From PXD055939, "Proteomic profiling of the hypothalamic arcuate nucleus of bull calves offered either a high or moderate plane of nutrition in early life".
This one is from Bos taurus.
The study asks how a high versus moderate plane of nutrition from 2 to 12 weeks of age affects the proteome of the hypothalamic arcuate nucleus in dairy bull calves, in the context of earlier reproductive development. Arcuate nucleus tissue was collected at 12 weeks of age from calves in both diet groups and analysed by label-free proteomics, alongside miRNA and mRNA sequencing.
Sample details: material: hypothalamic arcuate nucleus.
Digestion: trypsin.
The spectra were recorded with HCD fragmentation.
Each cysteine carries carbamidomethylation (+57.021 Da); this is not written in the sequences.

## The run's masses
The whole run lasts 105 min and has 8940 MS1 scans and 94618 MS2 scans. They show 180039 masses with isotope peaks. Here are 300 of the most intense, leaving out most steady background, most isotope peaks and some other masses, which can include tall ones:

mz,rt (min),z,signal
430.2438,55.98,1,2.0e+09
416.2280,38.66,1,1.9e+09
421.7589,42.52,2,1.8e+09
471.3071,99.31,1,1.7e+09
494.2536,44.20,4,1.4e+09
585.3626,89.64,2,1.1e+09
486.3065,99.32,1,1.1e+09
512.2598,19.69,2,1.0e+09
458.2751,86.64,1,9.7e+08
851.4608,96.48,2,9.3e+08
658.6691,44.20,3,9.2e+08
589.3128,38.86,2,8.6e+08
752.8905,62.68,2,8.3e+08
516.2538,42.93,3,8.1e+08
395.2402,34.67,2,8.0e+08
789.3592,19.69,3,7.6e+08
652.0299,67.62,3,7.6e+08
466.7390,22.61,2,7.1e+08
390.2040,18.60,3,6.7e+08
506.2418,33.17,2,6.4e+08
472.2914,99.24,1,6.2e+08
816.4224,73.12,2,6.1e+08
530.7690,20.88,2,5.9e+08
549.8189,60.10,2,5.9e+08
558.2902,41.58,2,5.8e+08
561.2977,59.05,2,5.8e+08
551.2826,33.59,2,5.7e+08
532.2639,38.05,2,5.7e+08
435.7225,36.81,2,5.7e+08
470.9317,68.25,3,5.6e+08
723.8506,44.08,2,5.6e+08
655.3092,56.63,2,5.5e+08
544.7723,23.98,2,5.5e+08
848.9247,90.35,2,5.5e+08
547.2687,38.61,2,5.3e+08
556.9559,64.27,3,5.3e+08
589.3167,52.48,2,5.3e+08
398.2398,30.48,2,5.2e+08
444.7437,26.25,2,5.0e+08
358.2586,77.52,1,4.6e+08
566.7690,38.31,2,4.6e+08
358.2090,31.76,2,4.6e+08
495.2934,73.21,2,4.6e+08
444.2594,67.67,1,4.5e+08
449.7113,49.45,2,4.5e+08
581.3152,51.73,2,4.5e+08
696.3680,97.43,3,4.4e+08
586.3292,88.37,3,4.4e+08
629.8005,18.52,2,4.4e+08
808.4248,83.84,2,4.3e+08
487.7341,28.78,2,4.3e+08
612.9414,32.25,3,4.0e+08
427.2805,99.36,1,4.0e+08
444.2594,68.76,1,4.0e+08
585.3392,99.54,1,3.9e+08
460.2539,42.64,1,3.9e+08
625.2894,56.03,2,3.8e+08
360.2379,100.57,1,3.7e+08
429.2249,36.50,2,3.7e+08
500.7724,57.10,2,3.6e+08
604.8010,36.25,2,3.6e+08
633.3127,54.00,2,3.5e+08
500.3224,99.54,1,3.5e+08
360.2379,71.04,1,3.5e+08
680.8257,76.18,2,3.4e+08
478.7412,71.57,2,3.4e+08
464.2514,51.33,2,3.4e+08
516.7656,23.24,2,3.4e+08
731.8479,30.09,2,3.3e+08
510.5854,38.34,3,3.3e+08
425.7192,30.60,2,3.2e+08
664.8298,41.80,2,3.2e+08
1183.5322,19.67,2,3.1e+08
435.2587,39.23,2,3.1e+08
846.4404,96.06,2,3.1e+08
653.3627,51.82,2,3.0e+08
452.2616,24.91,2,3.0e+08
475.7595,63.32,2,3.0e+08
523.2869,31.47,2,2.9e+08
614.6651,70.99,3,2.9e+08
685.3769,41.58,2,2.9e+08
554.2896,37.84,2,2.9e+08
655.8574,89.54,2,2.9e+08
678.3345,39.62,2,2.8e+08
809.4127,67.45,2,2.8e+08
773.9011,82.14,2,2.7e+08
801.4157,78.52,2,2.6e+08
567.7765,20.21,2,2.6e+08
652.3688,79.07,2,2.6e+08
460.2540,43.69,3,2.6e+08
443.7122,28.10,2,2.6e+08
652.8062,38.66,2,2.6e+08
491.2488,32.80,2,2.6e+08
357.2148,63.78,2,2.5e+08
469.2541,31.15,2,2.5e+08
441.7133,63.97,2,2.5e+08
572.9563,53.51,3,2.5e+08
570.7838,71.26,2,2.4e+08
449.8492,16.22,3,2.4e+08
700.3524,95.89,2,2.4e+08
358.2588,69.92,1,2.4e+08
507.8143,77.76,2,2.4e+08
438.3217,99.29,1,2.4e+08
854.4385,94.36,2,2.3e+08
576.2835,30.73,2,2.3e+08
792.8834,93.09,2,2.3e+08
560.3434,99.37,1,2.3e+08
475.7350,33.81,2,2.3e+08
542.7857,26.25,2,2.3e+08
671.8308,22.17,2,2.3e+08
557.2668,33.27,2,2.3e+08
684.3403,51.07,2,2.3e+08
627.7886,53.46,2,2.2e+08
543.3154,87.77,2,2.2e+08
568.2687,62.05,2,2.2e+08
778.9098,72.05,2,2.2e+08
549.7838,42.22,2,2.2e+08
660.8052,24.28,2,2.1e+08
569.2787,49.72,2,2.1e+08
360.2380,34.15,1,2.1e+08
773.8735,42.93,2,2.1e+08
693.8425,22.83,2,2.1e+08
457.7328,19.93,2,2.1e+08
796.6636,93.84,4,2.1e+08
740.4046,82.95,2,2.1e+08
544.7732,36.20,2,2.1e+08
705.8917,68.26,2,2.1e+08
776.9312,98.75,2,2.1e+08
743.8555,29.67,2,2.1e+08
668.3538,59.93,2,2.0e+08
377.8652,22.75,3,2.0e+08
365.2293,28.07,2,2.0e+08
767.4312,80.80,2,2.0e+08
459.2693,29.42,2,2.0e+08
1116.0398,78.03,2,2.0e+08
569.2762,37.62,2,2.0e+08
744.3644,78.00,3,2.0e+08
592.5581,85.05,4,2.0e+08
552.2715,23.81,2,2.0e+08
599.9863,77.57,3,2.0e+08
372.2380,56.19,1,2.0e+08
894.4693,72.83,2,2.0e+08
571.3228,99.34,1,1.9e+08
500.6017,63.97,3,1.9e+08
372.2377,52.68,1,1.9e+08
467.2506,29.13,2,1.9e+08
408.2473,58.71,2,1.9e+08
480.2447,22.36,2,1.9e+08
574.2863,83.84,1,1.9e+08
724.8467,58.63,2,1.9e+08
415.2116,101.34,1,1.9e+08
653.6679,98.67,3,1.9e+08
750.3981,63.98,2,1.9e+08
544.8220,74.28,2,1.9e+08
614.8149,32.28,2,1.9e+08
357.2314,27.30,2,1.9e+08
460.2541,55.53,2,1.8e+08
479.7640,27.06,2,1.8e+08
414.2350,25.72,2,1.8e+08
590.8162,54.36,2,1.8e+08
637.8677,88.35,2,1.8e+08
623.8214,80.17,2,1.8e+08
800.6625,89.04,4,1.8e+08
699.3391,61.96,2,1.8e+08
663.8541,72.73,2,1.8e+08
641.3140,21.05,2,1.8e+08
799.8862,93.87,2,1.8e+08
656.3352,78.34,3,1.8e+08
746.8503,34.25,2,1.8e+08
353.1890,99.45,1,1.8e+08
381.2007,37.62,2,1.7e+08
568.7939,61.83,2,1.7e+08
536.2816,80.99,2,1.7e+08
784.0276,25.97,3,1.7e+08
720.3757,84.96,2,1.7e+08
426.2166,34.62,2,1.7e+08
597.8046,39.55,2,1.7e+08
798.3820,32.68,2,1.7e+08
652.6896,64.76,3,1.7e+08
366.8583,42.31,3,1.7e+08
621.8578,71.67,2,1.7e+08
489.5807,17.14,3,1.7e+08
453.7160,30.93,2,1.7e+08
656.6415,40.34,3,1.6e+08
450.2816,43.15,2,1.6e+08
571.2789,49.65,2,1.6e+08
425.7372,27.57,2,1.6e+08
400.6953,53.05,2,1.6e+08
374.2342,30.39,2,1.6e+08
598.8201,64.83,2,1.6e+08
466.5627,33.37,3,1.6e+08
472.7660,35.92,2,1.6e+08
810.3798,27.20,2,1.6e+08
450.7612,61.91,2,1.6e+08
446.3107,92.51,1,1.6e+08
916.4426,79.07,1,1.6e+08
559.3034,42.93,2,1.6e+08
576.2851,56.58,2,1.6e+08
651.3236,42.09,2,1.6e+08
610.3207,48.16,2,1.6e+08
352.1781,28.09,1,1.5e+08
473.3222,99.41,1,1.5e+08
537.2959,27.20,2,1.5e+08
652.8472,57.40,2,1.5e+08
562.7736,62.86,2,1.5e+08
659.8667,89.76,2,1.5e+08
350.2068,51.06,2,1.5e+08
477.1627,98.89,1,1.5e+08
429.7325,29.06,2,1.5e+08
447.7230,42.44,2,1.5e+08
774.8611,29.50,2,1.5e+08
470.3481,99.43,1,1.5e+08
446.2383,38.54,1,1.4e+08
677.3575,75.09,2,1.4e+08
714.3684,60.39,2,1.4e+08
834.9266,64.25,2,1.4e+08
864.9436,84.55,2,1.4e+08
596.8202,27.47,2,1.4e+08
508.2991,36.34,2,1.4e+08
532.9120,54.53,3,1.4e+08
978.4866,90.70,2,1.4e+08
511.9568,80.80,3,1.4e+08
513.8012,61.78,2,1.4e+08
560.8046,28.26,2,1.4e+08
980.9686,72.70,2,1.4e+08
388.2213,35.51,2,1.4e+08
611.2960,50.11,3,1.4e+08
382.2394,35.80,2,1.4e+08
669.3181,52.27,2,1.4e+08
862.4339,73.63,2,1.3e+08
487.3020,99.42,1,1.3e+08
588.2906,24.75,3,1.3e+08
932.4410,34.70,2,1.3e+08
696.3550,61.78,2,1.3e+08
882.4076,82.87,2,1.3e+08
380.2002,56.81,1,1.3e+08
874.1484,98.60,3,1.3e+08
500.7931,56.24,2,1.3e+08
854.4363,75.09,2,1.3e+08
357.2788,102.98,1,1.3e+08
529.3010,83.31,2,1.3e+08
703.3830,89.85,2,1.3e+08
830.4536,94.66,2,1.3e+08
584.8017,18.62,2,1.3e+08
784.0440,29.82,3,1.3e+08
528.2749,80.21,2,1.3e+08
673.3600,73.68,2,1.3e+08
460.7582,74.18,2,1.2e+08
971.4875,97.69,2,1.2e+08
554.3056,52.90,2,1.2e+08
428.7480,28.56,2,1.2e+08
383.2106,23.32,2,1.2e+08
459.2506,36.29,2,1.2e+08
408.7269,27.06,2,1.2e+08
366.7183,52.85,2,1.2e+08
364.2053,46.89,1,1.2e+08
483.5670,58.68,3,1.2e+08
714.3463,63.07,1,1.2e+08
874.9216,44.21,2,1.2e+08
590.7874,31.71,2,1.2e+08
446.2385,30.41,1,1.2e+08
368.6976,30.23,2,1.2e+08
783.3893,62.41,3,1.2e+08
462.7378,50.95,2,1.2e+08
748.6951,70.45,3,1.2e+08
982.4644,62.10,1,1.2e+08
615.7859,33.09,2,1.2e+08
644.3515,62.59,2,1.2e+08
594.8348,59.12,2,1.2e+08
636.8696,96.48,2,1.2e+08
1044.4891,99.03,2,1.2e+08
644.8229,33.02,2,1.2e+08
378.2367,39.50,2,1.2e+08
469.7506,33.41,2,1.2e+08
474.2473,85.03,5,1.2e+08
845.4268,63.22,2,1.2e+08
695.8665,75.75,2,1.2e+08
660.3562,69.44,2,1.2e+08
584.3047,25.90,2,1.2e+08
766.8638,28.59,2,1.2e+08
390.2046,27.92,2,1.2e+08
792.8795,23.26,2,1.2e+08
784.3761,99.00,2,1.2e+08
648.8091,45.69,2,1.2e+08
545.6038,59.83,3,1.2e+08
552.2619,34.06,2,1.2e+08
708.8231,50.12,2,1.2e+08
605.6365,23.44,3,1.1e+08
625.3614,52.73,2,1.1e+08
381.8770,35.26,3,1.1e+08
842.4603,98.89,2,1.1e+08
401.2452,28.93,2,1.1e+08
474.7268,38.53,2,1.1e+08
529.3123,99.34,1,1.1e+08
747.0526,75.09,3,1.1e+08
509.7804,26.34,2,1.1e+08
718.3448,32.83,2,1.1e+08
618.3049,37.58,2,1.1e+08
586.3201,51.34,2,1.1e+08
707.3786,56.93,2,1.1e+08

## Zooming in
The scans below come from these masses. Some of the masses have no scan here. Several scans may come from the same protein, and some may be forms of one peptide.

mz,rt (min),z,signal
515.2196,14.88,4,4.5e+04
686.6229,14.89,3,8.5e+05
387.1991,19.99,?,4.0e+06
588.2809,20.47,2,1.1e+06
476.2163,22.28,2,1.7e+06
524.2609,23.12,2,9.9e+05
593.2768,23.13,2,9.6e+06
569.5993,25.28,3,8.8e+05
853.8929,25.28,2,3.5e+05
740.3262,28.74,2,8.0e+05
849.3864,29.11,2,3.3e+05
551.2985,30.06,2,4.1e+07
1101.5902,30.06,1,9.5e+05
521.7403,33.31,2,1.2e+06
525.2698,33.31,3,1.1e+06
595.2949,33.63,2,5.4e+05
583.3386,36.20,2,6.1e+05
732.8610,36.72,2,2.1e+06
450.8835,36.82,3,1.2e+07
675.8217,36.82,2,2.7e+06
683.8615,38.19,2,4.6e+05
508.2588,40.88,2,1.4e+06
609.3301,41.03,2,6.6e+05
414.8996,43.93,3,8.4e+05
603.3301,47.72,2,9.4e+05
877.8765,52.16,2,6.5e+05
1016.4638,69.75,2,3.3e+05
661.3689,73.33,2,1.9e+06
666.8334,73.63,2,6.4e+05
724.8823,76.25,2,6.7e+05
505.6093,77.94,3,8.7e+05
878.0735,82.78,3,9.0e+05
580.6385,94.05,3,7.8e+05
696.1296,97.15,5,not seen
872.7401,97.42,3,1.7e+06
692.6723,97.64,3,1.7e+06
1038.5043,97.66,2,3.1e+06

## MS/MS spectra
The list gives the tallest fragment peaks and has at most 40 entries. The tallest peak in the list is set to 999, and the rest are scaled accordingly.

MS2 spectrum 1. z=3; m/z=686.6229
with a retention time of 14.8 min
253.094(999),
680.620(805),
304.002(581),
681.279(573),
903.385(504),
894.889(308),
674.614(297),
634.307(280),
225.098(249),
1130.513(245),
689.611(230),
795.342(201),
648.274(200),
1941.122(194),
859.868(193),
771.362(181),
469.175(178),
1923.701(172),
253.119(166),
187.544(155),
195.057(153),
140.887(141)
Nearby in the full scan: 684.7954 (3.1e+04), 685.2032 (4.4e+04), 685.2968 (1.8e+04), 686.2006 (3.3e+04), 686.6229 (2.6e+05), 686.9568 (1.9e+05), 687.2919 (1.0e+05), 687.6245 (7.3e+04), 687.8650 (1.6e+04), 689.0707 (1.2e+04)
Putative peptide: DHSETETQTEEHTEQEK
Certainty: 90%
Source protein: Optineurin (OPTN, Q3ZC32)
Annotated peaks: y5 634.307 | y6 771.362 | y9 1130.513 | y13 2+ 795.342 | y14 2+ 859.868 | y15 2+ 903.385 | b2 253.094 | b4 469.175 | y15-NH3 2+ 894.889 | a2 225.098 | p-H2O 3+ 680.620

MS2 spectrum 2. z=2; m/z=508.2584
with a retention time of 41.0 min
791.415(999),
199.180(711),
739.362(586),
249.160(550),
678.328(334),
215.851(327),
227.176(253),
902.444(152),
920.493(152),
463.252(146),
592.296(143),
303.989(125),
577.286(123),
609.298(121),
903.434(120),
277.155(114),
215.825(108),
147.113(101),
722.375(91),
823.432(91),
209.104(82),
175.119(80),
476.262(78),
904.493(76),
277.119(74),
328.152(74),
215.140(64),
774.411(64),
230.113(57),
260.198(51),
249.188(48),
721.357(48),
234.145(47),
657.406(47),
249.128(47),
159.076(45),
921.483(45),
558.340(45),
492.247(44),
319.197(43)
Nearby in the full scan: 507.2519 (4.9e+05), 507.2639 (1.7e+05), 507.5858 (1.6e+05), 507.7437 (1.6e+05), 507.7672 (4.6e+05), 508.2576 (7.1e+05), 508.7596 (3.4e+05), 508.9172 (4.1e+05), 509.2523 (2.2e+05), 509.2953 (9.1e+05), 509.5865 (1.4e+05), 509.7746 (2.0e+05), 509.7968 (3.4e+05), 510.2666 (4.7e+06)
Putative peptide: LYFETQSK
Certainty: 99%
Source protein: Optineurin (OPTN, Q3ZC32)
Annotated peaks: y1 147.113 | y2 234.145 | y4 463.252 | y5 592.296 | y6 739.362 | b2 277.155 | y6-H2O 721.357 | a2 249.160

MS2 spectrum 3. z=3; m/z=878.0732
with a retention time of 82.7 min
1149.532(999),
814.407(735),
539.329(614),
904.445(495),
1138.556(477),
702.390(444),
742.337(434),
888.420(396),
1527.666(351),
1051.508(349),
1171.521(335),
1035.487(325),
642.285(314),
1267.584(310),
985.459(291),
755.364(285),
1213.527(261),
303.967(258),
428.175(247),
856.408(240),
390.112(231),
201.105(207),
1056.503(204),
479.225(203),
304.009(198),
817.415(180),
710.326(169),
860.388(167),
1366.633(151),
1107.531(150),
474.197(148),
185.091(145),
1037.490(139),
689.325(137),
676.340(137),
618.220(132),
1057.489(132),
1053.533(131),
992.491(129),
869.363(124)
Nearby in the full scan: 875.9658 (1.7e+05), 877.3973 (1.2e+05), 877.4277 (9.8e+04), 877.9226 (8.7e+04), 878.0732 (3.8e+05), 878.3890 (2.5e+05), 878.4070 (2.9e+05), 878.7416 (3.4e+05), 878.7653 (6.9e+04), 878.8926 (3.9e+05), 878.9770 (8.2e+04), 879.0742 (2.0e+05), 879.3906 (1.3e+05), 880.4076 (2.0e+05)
Putative peptide: GSIRDFPDFNPSQDAETLYNAM(ox)K
Certainty: 99%
Source protein: Annexin A6 (ANXA6, P79134)
Annotated peaks: y4 479.225 | y5 642.285 | y6 755.364 | y7 856.408 | y8 985.459 | y9 1056.503 | y10 1171.521 | y13 2+ 742.337 | b6 676.340 | b8 888.420 | b9 1035.487 | b10 1149.532 | y10-CH4SO 1107.531 | int(PSQD) 428.175 | int(PDFN) 474.197

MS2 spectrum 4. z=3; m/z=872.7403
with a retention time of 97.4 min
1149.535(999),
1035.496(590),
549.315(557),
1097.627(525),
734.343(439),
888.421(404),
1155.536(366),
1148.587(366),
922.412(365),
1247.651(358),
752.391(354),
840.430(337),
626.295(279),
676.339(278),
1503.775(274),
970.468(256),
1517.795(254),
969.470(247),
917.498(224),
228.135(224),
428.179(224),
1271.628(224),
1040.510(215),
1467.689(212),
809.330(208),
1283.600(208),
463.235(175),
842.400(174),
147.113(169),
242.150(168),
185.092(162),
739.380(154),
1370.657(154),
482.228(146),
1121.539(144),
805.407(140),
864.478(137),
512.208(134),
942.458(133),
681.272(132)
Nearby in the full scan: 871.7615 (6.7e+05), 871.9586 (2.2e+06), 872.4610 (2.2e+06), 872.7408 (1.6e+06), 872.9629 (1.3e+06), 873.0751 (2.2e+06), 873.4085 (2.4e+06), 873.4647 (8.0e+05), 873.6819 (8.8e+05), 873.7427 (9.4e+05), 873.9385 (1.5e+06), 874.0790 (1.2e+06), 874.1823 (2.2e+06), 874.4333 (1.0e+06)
Relative to scan 3, the neutral mass is about 16.00 Da lighter. The peaks in common include that scan's b6, b8, b9 and b10. Moved by the same mass: scan 3's y4 to 463.235, y5 to 626.295, y6 to 739.380, y8 to 969.470, y9 to 1040.510.
Putative peptide: GSIRDFPDFNPSQDAETLYNAMK
Certainty: 99%
Source protein: Annexin A6 (ANXA6, P79134)
Annotated peaks: y1 147.113 | y4 463.235 | y5 626.295 | y6 739.380 | y7 840.430 | y8 969.470 | y9 1040.510 | y10 1155.536 | y11 1283.600 | y13 1467.689 | y13 2+ 734.343 | y16 2+ 922.412 | b6 676.339 | b8 888.421 | b9 1035.496 | b10 1149.535 | a10 1121.539 | int(PS) 185.092 | int(PSQD) 428.179 | y8 M+1 970.468

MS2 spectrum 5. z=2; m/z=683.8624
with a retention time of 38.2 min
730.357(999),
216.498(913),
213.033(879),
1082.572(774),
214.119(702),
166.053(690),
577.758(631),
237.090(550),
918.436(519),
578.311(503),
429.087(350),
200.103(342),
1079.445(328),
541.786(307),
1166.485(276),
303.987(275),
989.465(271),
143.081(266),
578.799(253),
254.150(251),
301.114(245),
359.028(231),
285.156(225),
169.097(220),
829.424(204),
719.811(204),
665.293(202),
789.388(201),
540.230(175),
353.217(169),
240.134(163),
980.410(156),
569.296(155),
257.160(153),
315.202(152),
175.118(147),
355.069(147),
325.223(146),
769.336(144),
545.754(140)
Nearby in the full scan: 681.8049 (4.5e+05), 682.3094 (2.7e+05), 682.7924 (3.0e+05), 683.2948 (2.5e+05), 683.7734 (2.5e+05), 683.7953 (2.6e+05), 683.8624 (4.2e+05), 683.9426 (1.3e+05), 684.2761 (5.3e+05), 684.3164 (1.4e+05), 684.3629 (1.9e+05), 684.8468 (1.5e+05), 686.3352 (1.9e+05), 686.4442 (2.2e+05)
Putative peptide: AAAAPGVVPAPCASK
Certainty: 90%
Source protein: Copine-7 (CPNE7, F1MZS0)
Annotated peaks: y7 730.357 | y8 829.424 | y11 1082.572 | y11 2+ 541.786 | b2 143.081 | b3 214.119 | b4 285.156 | a4 257.160 | int(AAP) 240.134 | int(PGV) 254.150 | int(PGVV) 353.217

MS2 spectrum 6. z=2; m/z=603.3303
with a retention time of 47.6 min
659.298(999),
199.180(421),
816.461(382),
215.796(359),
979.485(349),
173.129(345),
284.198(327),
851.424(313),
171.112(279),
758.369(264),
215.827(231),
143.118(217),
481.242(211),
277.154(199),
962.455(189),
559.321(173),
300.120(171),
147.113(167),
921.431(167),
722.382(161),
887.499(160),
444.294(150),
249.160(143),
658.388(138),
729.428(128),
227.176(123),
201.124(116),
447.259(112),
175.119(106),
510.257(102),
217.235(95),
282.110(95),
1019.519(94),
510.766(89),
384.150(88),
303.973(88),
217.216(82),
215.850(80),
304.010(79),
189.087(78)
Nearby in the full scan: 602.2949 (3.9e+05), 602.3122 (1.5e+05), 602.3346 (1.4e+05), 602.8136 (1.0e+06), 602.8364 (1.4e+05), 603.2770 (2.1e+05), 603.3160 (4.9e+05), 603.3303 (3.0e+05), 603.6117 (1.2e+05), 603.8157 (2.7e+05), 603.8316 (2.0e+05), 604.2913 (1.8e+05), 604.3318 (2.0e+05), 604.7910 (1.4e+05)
Putative peptide: LLQEYNNALK
Certainty: 99%
Source protein: Optineurin (OPTN, Q3ZC32)
Annotated peaks: y1 147.113 | y5 559.321 | y6 722.382 | y7 851.424 | y8 979.485 | b2 227.176 | y8-NH3 962.455 | y8-H2O 2+ 481.242 | a2 199.180
Likely interfering peptide: DTTASAVDVGLR/2 at m/z 602.81, with y1 175.119 | y4 444.294 | y6 658.388 | y7 729.428 | y8 816.461 | y9 887.499

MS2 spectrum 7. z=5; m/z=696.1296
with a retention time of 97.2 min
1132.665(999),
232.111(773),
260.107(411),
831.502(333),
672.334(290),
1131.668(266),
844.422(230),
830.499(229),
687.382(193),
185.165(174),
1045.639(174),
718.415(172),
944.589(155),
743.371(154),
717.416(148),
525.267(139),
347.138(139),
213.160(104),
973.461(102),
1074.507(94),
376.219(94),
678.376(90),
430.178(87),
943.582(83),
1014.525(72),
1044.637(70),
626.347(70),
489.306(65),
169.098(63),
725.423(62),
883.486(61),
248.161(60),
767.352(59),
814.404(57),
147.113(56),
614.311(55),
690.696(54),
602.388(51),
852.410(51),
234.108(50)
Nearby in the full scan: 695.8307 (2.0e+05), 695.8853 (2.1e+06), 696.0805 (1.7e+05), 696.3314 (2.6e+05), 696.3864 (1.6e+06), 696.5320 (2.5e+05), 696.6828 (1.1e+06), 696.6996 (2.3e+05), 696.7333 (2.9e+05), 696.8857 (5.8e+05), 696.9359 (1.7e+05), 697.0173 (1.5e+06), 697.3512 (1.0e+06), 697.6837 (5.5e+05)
Putative peptide: no confident match

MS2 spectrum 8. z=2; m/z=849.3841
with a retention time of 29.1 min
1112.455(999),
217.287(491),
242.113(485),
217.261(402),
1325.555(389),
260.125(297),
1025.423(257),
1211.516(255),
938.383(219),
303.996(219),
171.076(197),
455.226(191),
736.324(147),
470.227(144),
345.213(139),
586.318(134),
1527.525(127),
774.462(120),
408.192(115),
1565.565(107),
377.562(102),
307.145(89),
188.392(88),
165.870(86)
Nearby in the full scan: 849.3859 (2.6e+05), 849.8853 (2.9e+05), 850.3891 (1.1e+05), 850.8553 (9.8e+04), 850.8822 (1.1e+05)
Putative peptide: TSAINVSSSDAQETCK
Certainty: 99%
Source protein: GPRIN family member 3 (GPRIN3, G3N2G3)
Annotated peaks: y2 307.145 | y3 408.192 | y6 736.324 | y8 938.383 | y9 1025.423 | y10 1112.455 | y11 1211.516 | y12 1325.555 | b3 260.125 | b6 586.318 | b2-H2O 171.076 | b3-H2O 242.113 | b5-NH3 470.227

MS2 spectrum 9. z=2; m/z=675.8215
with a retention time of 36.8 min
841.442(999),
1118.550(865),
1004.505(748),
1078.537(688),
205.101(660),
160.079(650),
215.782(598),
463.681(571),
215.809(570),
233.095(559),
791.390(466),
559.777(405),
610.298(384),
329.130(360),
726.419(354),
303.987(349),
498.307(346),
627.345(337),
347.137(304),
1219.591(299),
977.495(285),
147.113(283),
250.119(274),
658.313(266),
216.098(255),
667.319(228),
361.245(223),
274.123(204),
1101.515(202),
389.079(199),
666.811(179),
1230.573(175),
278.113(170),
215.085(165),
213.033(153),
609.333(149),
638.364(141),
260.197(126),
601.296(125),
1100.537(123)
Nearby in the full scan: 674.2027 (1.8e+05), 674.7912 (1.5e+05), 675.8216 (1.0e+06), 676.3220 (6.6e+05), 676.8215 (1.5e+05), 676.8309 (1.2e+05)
Putative peptide: MTNYDVEHTIK
Certainty: 99%
Source protein: Annexin A6 (ANXA6, P79134)
Annotated peaks: y1 147.113 | y2 260.197 | y3 361.245 | y4 498.307 | y5 627.345 | y6 726.419 | y7 841.442 | y8 1004.505 | y9 1118.550 | y9 2+ 559.777 | y10 1219.591 | y10 2+ 610.298 | b2 233.095 | b3 347.137 | y5-H2O 609.333 | y9-H2O 1100.537 | y9-NH3 1101.515 | y10-H2O 2+ 601.296 | b2-H2O 215.085 | b3-H2O 329.130 | a2 205.101 | p-H2O 2+ 666.811 | int(TN) 216.098 | int(NY-CO) 250.119 | int(NY) 278.113 | p-H2O 2+ M+1 667.319

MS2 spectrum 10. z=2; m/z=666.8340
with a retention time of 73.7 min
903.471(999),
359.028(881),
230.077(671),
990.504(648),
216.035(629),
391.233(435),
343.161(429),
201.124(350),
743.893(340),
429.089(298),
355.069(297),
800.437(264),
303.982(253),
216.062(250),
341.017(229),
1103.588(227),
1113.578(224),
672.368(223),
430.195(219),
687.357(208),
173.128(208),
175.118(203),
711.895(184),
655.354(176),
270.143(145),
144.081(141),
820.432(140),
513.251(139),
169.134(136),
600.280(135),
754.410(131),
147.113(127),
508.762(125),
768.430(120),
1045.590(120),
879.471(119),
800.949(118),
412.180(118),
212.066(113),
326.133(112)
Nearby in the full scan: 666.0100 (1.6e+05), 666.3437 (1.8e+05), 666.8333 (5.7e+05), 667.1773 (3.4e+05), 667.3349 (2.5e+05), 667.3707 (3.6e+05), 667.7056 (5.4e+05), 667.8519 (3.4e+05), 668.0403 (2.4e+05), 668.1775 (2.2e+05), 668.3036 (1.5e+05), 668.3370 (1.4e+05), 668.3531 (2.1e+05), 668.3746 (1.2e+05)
Putative peptide: NDLSPTWQPFK
Certainty: 99%
Source protein: Copine-7 (CPNE7, F1MZS0)
Annotated peaks: y1 147.113 | y3 391.233 | y7 903.471 | y8 990.504 | y9 1103.588 | b2 230.077 | b3 343.161 | b4 430.195 | b2-H2O 212.066 | b3-NH3 326.133 | b4-H2O 412.180

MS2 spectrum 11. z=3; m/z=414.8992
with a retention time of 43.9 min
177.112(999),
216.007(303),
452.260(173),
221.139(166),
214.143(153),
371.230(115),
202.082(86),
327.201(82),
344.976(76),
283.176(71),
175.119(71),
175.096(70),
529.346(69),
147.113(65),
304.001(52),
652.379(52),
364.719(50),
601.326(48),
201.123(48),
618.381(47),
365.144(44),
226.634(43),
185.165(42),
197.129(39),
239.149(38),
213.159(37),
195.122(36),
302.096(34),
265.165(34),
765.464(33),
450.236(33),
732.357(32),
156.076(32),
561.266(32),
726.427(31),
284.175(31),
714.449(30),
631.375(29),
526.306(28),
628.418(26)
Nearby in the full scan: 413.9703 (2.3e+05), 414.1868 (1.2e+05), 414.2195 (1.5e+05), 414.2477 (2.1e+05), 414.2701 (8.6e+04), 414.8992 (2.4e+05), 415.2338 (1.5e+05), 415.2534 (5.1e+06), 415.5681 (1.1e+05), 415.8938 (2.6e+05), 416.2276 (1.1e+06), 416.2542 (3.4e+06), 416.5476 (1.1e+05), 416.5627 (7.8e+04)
Putative peptide: ISNYLTVPAHK
Certainty: 90%
Source protein: Sodium/hydrogen exchanger 1 (SLC9A1, Q28036)
Annotated peaks: y1 147.113 | y2 284.175 | y4 452.260 | y4 2+ 226.634 | y6 652.379 | y7 765.464 | b2 201.123

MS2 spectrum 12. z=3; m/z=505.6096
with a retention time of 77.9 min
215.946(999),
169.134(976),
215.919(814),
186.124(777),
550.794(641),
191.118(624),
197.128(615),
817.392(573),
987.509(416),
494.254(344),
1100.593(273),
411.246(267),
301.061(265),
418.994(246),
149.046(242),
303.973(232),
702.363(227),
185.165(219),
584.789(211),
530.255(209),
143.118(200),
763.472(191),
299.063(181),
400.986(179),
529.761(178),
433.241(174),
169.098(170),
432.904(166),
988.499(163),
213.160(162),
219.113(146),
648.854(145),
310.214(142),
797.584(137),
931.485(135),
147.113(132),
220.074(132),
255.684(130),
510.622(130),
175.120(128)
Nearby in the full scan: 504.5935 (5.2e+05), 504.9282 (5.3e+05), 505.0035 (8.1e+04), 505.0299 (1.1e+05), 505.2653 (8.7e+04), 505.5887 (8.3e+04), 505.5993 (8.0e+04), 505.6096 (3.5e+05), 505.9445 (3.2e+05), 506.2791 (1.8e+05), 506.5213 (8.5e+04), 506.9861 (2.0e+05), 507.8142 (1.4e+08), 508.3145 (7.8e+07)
Putative peptide: AFPVLGIDYQHVR
Certainty: 99%
Source protein: Sodium/hydrogen exchanger 1 (SLC9A1, Q28036)
Annotated peaks: y1 175.120 | y3 411.246 | y5 702.363 | y6 817.392 | y8 987.509 | y8 2+ 494.254 | y9 1100.593 | y9 2+ 550.794 | y11 2+ 648.854 | y11 3+ 432.904 | b2 219.113 | a2 191.118 | int(PVL) 310.214 | y11 3+ M+1 433.241

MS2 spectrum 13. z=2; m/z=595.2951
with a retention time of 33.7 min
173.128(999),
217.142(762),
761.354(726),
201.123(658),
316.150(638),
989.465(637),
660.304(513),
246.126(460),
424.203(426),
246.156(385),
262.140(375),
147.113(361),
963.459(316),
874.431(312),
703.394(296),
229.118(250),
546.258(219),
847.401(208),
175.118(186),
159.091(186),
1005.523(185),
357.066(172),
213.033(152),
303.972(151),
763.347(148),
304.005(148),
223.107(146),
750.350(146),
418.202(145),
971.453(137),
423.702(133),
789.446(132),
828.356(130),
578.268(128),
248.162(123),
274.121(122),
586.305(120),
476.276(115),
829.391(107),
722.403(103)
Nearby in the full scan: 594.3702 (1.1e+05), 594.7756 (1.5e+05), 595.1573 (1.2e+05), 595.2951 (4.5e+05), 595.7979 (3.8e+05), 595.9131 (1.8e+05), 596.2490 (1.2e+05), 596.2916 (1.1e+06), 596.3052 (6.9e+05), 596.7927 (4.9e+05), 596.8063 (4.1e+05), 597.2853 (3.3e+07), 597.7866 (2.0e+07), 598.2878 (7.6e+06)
Putative peptide: SLDLTNQGDAR
Certainty: 99%
Source protein: GPRIN family member 3 (GPRIN3, G3N2G3)
Annotated peaks: y1 175.118 | y2 246.156 | y4 418.202 | y5 546.258 | y6 660.304 | y7 761.354 | y8 874.431 | y9 989.465 | b2 201.123 | b3 316.150 | b8 829.391 | y9-H2O 971.453 | a2 173.128 | int(LD) 229.118

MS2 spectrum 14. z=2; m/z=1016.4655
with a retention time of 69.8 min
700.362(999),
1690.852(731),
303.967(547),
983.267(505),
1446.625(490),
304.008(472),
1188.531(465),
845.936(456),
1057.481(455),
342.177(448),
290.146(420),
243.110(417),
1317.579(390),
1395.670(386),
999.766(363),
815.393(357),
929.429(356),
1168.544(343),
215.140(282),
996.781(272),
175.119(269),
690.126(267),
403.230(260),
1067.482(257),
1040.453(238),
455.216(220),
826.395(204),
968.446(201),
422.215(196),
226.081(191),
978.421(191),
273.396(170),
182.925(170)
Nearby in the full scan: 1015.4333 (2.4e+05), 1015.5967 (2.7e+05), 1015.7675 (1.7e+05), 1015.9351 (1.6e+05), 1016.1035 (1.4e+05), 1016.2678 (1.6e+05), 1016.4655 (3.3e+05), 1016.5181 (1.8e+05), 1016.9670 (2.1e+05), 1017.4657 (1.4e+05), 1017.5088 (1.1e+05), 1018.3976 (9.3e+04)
Putative peptide: TLEELEEMQNDPEAIDR
Certainty: 99%
Source protein: VPS37C subunit of ESCRT-I (VPS37C, A0AAA9SNZ0)
Annotated peaks: y1 175.119 | y2 290.146 | y3 403.230 | y6 700.362 | y7 815.393 | y8 929.429 | y9 1057.481 | y10 1188.531 | y11 1317.579 | y12 1446.625 | b2 215.140 | y9-NH3 1040.453 | b4-H2O 455.216 | b7-H2O 826.395 | int(QN) 243.110

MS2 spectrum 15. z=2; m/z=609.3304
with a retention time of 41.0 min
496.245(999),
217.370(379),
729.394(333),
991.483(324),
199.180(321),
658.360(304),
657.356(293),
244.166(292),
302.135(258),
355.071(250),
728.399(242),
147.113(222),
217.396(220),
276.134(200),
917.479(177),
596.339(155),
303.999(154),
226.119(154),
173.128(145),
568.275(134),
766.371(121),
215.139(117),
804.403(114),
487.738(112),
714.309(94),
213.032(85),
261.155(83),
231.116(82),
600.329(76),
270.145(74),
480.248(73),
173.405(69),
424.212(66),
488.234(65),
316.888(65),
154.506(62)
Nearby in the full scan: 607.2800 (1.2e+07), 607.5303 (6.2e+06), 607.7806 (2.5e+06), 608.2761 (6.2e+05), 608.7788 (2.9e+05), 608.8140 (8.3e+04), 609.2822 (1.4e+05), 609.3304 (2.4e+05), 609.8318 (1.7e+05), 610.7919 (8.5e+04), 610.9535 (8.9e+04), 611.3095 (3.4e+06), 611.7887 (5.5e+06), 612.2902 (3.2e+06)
Putative peptide: LLPQENVYNK
Certainty: 99%
Source protein: BBSome complex member BBS5 (BBS5, A0AAF6DLZ6)
Annotated peaks: y1 147.113 | y2 261.155 | y6 766.371 | y8 991.483 | y8 2+ 496.245 | a2 199.180 | p-H2O 2+ 600.329 | int(PQENV) 568.275

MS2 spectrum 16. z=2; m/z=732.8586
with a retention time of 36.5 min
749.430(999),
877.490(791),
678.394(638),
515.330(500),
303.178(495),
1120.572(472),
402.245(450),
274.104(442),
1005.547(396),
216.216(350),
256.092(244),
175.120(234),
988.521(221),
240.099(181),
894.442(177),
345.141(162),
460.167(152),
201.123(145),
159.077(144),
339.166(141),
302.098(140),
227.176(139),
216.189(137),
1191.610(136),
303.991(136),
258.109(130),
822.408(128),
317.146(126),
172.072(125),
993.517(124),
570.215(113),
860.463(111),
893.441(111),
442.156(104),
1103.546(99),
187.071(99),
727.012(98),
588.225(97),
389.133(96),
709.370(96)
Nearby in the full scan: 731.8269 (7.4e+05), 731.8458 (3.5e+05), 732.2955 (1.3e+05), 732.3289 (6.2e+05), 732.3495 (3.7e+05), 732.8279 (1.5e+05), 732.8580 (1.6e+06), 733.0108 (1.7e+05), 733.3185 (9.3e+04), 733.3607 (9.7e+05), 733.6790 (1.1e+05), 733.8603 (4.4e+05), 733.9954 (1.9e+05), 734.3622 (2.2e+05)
Putative peptide: ASDADQQAYLVQR
Certainty: 99%
Source protein: Optineurin (OPTN, Q3ZC32)
Annotated peaks: y1 175.120 | y2 303.178 | y3 402.245 | y4 515.330 | y5 678.394 | y6 749.430 | y7 877.490 | y8 1005.547 | y9 1120.572 | y10 1191.610 | b2 159.077 | b3 274.104 | b4 345.141 | b5 460.167 | b6 588.225 | y7-NH3 860.463 | y8-NH3 988.521 | y9-NH3 1103.546 | b3-H2O 256.092 | b5-H2O 442.156 | b6-H2O 570.215 | a4 317.146 | int(DA) 187.071 | int(DAD) 302.098 | int(SDAD) 389.133

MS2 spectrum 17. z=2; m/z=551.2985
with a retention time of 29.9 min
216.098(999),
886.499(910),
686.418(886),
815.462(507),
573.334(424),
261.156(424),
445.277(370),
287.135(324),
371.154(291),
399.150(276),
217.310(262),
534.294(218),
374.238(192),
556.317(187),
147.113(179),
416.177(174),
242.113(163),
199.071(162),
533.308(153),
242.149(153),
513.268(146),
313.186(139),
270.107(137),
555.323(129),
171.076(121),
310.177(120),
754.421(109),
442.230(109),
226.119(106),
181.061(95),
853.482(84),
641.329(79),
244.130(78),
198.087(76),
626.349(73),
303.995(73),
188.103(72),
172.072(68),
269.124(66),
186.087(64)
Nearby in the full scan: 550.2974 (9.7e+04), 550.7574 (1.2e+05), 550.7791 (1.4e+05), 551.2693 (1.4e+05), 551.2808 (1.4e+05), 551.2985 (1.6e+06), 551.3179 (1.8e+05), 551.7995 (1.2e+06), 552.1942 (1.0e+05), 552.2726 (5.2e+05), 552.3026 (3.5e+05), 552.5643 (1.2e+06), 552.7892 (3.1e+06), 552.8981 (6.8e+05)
Putative peptide: TNAEIQAINK
Certainty: 99%
Source protein: Annexin A6 (ANXA6, P79134)
Annotated peaks: y1 147.113 | y2 261.156 | y3 374.238 | y4 445.277 | y5 573.334 | y6 686.418 | y7 815.462 | y8 886.499 | b2 216.098 | b3 287.135 | b4 416.177 | y2-NH3 244.130 | b2-H2O 198.087 | b2-NH3 199.071 | b3-H2O 269.124 | b3-NH3 270.107 | b4-NH3 399.150 | a2 188.103 | int(NA) 186.087 | int(IQ) 242.149 | int(IQA) 313.186 | int(AEIQ) 442.230

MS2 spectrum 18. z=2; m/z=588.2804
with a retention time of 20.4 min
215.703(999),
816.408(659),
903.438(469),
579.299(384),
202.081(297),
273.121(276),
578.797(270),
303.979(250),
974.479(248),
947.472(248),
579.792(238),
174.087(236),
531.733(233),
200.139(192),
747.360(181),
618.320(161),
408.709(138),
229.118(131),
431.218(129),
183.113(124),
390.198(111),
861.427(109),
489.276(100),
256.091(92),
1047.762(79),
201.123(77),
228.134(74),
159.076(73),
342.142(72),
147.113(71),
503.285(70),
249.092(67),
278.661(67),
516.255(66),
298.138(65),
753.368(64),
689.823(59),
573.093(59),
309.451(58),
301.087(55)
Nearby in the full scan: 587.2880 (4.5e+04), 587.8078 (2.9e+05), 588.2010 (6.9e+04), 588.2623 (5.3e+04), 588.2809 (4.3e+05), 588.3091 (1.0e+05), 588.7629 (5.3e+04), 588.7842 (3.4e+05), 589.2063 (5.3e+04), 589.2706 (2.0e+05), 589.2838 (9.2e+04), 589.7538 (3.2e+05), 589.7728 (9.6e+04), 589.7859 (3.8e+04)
Putative peptide: NSASPSELNEK
Certainty: 99%
Source protein: Optineurin (OPTN, Q3ZC32)
Annotated peaks: y1 147.113 | y3 390.198 | y4 503.285 | y7 816.408 | y7 2+ 408.709 | y8 903.438 | y9 974.479 | b2 202.081 | b3 273.121 | b3-NH3 256.091 | b4-H2O 342.142 | a2 174.087

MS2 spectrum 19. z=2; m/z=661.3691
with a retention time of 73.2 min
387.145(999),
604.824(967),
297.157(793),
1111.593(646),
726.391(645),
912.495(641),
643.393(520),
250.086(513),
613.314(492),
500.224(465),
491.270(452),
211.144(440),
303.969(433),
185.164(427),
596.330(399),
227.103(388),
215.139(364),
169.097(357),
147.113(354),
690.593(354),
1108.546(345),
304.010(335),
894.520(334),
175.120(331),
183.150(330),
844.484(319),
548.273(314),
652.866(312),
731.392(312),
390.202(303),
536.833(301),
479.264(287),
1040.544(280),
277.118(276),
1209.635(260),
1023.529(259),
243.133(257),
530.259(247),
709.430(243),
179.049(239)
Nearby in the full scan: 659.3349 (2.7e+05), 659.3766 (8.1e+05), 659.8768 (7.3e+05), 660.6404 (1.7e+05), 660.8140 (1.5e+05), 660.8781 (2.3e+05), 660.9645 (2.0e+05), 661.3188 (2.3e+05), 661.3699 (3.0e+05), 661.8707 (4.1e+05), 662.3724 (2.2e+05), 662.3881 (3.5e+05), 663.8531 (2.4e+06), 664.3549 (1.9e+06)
Putative peptide: IPAQSVILLHAC
Certainty: 99%
Source protein: Aspartate aminotransferase, mitochondrial (GOT2, P12344)
Annotated peaks: y1 179.049 | y2 250.086 | y3 387.145 | y4 500.224 | y5 613.314 | y6 726.391 | y8 912.495 | y9 1040.544 | y10 1111.593 | y11 2+ 604.824 | b2 211.144 | b6 596.330 | b7 709.430 | b10 2+ 536.833 | y9-NH3 1023.529 | b5-H2O 479.264 | a2 183.150 | p-NH3 2+ 652.866 | int(PA) 169.097 | int(PAQ) 297.157

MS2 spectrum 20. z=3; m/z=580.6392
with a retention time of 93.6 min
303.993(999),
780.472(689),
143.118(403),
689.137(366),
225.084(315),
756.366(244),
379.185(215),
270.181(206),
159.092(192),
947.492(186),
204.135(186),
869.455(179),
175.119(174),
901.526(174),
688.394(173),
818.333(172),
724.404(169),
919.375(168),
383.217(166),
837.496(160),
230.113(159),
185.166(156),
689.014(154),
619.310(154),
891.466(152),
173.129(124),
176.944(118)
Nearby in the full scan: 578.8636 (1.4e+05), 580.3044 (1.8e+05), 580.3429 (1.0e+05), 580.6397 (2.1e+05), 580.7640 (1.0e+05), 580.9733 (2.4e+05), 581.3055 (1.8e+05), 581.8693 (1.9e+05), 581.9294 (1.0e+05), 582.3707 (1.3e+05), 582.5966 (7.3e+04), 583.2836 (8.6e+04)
Putative peptide: unknown

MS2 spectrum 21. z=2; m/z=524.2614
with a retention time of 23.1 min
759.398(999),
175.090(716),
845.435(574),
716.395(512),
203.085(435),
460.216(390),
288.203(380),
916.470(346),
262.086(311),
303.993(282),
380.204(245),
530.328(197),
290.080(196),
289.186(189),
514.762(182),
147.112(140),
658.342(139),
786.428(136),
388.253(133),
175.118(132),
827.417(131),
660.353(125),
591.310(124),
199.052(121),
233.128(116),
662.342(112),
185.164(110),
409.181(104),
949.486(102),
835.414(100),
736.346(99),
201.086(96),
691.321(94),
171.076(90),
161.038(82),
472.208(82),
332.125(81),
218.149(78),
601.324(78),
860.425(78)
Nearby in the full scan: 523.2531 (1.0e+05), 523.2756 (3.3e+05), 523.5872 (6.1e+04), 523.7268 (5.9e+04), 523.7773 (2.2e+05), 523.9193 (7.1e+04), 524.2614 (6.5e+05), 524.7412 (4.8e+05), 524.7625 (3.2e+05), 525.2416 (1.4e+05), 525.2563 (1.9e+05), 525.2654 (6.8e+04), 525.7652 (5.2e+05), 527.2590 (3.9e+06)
Putative peptide: MAEGEAAVAAK
Certainty: 99%
Source protein: Optineurin (OPTN, Q3ZC32)
Annotated peaks: y1 147.112 | y2 218.149 | y3 289.186 | y4 388.253 | y6 530.328 | y8 716.395 | y9 845.435 | y10 916.470 | b2 203.085 | b3 332.125 | y9-H2O 827.417 | a2 175.090 | int(AE) 201.086

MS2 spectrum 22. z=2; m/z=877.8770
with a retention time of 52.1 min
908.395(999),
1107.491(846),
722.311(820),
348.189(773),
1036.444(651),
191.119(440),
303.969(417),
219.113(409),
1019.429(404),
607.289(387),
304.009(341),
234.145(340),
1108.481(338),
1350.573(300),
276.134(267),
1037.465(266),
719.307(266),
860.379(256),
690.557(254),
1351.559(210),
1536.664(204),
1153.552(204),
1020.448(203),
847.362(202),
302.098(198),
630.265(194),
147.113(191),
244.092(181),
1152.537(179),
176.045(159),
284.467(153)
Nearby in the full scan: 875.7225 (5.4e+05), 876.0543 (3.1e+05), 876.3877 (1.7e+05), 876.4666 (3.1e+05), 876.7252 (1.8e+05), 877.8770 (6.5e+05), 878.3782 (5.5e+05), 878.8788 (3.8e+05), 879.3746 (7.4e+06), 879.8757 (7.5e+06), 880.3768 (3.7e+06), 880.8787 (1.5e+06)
Putative peptide: AFGEDQAQWDCVNSK
Certainty: 99%
Source protein: Copine-7 (CPNE7, F1MZS0)
Annotated peaks: y1 147.113 | y2 234.145 | y3 348.189 | y5 607.289 | y6 722.311 | y7 908.395 | y8 1036.444 | y9 1107.491 | y11 1350.573 | y13 1536.664 | b2 219.113 | b3 276.134 | b7 719.307 | b8 847.362 | y8-NH3 1019.429 | a2 191.119 | int(DQ) 244.092 | int(GED) 302.098

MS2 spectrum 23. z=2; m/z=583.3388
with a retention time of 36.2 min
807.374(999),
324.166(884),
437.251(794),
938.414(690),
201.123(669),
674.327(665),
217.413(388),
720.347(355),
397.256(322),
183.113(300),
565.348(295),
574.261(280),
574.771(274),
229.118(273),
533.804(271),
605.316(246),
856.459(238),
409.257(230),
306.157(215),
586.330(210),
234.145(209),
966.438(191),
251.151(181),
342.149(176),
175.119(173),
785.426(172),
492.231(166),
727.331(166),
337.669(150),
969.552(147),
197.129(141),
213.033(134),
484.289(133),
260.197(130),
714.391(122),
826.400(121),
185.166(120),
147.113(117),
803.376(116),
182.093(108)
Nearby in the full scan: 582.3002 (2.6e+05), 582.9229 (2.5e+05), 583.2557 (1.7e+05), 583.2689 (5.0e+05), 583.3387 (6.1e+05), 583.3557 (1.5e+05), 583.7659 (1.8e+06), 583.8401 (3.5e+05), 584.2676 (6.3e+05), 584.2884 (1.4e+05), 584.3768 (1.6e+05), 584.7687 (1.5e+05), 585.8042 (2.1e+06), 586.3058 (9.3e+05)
Putative peptide: VPLAAQPQVSR
Certainty: 90%
Source protein: GPRIN family member 3 (GPRIN3, G3N2G3)
Annotated peaks: y1 175.119 | y5 586.330 | y6 714.391 | y7 785.426 | y8 856.459 | y9 969.552 | y10 2+ 533.804 | b2 197.129
Likely interfering peptide: EVMSDLEESK/2 at m/z 583.77, with y1 147.113 | b2 229.118 | y2 234.145 | y4 492.231 | y5 605.316 | y6 720.347 | y7 807.374 | y8 938.414

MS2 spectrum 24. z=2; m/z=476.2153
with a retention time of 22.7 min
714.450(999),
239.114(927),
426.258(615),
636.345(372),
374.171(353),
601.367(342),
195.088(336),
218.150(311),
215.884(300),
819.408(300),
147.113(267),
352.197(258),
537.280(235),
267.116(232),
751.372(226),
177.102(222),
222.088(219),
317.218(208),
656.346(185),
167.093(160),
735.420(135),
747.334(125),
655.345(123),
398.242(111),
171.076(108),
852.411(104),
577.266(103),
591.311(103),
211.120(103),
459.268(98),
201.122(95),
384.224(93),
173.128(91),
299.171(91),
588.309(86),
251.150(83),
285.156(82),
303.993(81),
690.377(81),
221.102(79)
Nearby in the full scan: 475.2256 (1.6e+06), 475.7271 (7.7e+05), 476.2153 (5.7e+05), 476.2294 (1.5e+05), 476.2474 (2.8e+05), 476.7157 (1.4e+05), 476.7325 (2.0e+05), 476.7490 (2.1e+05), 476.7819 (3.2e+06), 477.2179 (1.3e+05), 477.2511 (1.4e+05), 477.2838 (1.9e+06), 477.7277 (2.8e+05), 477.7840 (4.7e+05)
Putative peptide: no confident match

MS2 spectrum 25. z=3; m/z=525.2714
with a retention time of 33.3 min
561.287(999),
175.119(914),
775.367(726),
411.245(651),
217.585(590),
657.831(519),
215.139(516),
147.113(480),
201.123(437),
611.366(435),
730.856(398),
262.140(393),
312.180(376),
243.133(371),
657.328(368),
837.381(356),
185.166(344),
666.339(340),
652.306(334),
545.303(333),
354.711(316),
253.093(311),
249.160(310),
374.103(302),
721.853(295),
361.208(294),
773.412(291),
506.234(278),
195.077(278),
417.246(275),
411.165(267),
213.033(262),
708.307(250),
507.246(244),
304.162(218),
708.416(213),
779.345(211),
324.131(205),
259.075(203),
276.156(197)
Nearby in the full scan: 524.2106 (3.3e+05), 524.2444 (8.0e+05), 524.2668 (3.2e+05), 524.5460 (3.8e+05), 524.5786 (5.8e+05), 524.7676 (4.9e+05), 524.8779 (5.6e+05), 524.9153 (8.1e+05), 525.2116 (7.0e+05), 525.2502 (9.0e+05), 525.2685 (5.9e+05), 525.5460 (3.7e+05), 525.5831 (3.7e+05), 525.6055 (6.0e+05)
Putative peptide: IEQVDKEDEVIEK
Certainty: 90%
Source protein: Nucleolar protein 58 (NOP58, A0AAA9S0J8)
Annotated peaks: y1 147.113 | y2 276.156 | y11 2+ 666.339 | y12 2+ 730.856 | b2 243.133 | y11-H2O 2+ 657.328 | y11-NH3 2+ 657.831 | y12-H2O 2+ 721.853 | a2 215.139

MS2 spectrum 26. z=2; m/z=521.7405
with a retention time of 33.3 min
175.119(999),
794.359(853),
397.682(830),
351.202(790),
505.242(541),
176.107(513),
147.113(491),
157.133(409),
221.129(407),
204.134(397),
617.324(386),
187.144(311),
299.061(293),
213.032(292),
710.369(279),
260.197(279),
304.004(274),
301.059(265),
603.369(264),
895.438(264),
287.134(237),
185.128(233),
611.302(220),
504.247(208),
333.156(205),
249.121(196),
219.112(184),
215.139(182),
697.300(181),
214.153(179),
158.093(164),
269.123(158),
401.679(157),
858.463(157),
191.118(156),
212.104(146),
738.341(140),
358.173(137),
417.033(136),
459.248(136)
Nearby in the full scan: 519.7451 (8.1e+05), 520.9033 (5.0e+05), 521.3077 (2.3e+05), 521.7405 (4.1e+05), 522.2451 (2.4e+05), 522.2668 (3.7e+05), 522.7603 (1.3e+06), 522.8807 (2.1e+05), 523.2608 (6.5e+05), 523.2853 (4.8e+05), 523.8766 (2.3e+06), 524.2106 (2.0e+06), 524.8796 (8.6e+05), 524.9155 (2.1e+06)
Putative peptide: FTPEEYEK
Certainty: 85%
Source protein: Transmembrane protein 107 (TMEM107, F6QLU0)
Annotated peaks: y1 147.113 | y5 697.300 | y6 794.359 | y6 2+ 397.682 | b2 249.121 | a2 221.129

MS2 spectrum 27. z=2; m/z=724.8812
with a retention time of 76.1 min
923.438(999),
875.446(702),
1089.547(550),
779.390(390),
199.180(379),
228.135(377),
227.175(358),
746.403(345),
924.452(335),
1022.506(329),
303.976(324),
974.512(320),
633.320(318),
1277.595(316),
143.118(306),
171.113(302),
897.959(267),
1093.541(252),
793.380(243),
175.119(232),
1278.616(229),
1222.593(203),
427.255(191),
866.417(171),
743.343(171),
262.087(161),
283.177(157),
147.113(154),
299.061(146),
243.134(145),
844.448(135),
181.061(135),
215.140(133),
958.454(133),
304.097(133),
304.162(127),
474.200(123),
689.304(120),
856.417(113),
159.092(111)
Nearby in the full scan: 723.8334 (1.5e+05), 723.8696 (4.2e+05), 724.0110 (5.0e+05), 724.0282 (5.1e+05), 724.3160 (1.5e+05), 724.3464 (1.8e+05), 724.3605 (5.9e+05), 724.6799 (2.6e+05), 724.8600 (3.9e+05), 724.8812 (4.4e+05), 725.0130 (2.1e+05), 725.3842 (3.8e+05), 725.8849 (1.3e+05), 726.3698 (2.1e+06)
Putative peptide: LLEAVGSPACYLR
Certainty: 99%
Source protein: Sec1 family domain containing 2 (SCFD2, A0JN38)
Annotated peaks: y1 175.119 | y6 779.390 | y7 866.417 | y8 923.438 | y9 1022.506 | y10 1093.541 | y11 1222.593 | b2 227.175 | b4 427.255 | a2 199.180
Likely interfering peptide: VAGMDVELTVEER/2 at m/z 724.36, with b2 171.113 | b3 228.135 | y2 304.162 | b5 474.200 | y5 633.320 | y6 746.403 | y7 875.446 | y8 974.512 | y9 1089.547 | y11 1277.595

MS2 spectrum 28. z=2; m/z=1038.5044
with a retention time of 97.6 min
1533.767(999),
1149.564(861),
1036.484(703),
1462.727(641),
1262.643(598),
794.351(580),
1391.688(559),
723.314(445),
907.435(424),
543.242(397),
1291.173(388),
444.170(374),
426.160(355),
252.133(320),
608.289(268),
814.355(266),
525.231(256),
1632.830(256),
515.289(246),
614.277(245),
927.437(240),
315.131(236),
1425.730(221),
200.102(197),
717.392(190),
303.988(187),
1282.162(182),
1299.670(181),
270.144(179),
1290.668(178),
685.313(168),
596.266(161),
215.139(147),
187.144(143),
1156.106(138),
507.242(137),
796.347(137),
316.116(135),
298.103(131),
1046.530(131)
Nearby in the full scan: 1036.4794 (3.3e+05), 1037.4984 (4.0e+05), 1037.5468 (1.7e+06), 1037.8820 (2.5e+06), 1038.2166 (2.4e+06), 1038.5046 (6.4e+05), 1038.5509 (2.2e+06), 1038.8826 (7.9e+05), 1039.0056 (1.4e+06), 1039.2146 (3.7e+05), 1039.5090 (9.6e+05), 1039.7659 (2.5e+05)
Putative peptide: EDAQVAAEILEIADTTSGDK
Certainty: 99%
Source protein: Annexin A6 (ANXA6, P79134)
Annotated peaks: y5 507.242 | y6 608.289 | y7 723.314 | y8 794.351 | y9 907.435 | y10 1036.484 | y11 1149.564 | y12 1262.643 | y13 1391.688 | y14 1462.727 | y15 1533.767 | y16 1632.830 | b3 316.116 | b4 444.170 | b5 543.242 | b6 614.277 | b7 685.313 | b8 814.355 | b9 927.437 | b3-H2O 298.103 | b4-H2O 426.160 | b5-H2O 525.231 | b6-H2O 596.266 | b8-H2O 796.347 | int(AQ) 200.102 | int(DAQ) 315.131

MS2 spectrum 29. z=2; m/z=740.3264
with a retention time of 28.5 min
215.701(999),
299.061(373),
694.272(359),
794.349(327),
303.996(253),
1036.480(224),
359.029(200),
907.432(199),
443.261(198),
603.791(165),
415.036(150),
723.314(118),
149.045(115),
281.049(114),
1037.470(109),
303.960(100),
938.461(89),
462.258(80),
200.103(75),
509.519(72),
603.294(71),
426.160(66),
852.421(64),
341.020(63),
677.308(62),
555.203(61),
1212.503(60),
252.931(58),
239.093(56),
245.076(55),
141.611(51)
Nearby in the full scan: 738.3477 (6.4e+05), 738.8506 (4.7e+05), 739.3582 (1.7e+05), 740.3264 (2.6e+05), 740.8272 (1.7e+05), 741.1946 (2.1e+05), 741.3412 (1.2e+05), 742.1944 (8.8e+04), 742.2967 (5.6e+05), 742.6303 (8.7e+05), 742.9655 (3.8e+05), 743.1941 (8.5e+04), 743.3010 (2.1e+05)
Putative peptide: EDAQEIADTTSGDK
Certainty: 90%
Source protein: a variant or close relative of Annexin A6 (ANXA6, P79134)
Annotated peaks: y7 723.314 | y8 794.349 | y9 907.432 | y10 1036.480 | b2 245.076 | b4-H2O 426.160 | b5-H2O 555.203

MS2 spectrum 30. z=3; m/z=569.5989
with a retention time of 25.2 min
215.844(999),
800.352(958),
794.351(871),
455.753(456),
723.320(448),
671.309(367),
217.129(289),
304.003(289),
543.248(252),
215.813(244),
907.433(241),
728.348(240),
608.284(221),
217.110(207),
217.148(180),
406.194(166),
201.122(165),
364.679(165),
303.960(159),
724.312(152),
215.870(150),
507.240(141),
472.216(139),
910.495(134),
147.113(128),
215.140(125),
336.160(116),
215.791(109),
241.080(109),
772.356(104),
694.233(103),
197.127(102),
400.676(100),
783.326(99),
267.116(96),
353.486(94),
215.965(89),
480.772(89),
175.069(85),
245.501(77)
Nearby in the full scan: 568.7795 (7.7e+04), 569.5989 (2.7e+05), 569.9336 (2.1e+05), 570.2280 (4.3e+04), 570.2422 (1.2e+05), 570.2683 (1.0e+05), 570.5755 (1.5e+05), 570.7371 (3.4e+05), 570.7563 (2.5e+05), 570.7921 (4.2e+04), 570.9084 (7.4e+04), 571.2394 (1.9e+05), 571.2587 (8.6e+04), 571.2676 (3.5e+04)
Against scan 29, the neutral mass is about 227.14 Da heavier. Shared peaks include that scan's y7, y8 and y9. Moved by the same mass: scan 29's b2 to 472.216 (b4 here).
Putative peptide: AREDAQEIADTTSGDK
Certainty: 99%
Source protein: a variant or close relative of Annexin A6 (ANXA6, P79134)
Annotated peaks: y1 147.113 | y4 406.194 | y5 507.240 | y6 608.284 | y7 723.320 | y8 794.351 | y9 907.433 | b4 472.216 | b5 543.248 | b6 671.309 | b6 2+ 336.160 | b7 800.352 | b7 2+ 400.676 | b7-NH3 783.326 | a7 772.356

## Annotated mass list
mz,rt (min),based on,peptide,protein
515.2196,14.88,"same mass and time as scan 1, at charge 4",DHSETETQTEEHTEQEK,OPTN
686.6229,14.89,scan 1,DHSETETQTEEHTEQEK,OPTN
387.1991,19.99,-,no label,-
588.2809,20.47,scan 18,NSASPSELNEK,OPTN
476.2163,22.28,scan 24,no label,-
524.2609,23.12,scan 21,MAEGEAAVAAK,OPTN
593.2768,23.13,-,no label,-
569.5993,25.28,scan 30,AREDAQEIADTTSGDK,a variant or close relative of ANXA6
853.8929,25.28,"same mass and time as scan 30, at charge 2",AREDAQEIADTTSGDK,a variant or close relative of ANXA6
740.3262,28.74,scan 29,EDAQEIADTTSGDK,a variant or close relative of ANXA6
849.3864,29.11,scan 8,TSAINVSSSDAQETCK,GPRIN3
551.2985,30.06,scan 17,TNAEIQAINK,ANXA6
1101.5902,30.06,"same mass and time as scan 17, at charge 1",TNAEIQAINK,ANXA6
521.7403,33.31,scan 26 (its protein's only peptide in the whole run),FTPEEYEK,TMEM107 (rests on one peptide)
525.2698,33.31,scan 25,IEQVDKEDEVIEK,NOP58
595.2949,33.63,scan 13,SLDLTNQGDAR,GPRIN3
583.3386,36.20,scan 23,VPLAAQPQVSR,GPRIN3
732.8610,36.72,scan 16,ASDADQQAYLVQR,OPTN
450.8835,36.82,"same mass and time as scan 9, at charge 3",MTNYDVEHTIK,ANXA6
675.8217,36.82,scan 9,MTNYDVEHTIK,ANXA6
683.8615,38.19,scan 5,AAAAPGVVPAPCASK,CPNE7
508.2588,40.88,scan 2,LYFETQSK,OPTN
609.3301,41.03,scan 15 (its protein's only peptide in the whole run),LLPQENVYNK,BBS5 (rests on one peptide)
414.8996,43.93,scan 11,ISNYLTVPAHK,SLC9A1
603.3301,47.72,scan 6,LLQEYNNALK,OPTN
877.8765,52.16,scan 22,AFGEDQAQWDCVNSK,CPNE7
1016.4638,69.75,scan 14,TLEELEEMQNDPEAIDR,VPS37C
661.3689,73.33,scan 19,IPAQSVILLHAC,GOT2
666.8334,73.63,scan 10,NDLSPTWQPFK,CPNE7
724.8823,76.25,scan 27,LLEAVGSPACYLR,SCFD2
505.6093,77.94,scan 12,AFPVLGIDYQHVR,SLC9A1
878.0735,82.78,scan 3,GSIRDFPDFNPSQDAETLYNAM(ox)K,ANXA6
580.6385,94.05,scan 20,no label,-
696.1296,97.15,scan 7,no label,-
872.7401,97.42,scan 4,GSIRDFPDFNPSQDAETLYNAMK,ANXA6
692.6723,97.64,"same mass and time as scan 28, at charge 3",EDAQVAAEILEIADTTSGDK,ANXA6
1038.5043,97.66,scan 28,EDAQVAAEILEIADTTSGDK,ANXA6

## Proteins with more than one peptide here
- Scans 1, 2, 6, 16, 18 and 21: 6 peptides of Optineurin (OPTN, Q3ZC32). These scans cover residues 84-91, 183-193, 264-280, 335-345, 390-399 and 520-532 of its 573 residues.
- Scans 3, 4, 9, 17, 28, 29 and 30: 6 peptides of Annexin A6 (ANXA6, P79134) or of its close relatives.
- Scans 5, 10 and 22: 3 peptides of Copine-7 (CPNE7, F1MZS0). These scans cover residues 9-23, 201-211 and 255-269 of its 549 residues.
- Scans 8, 13 and 23: 3 peptides of GPRIN family member 3 (GPRIN3, G3N2G3). These scans cover residues 282-292, 418-433 and 524-534 of its 780 residues.
- Scans 11 and 12: 2 peptides of Sodium/hydrogen exchanger 1 (SLC9A1, Q28036). These scans cover residues 88-100 and 680-690 of its 818 residues.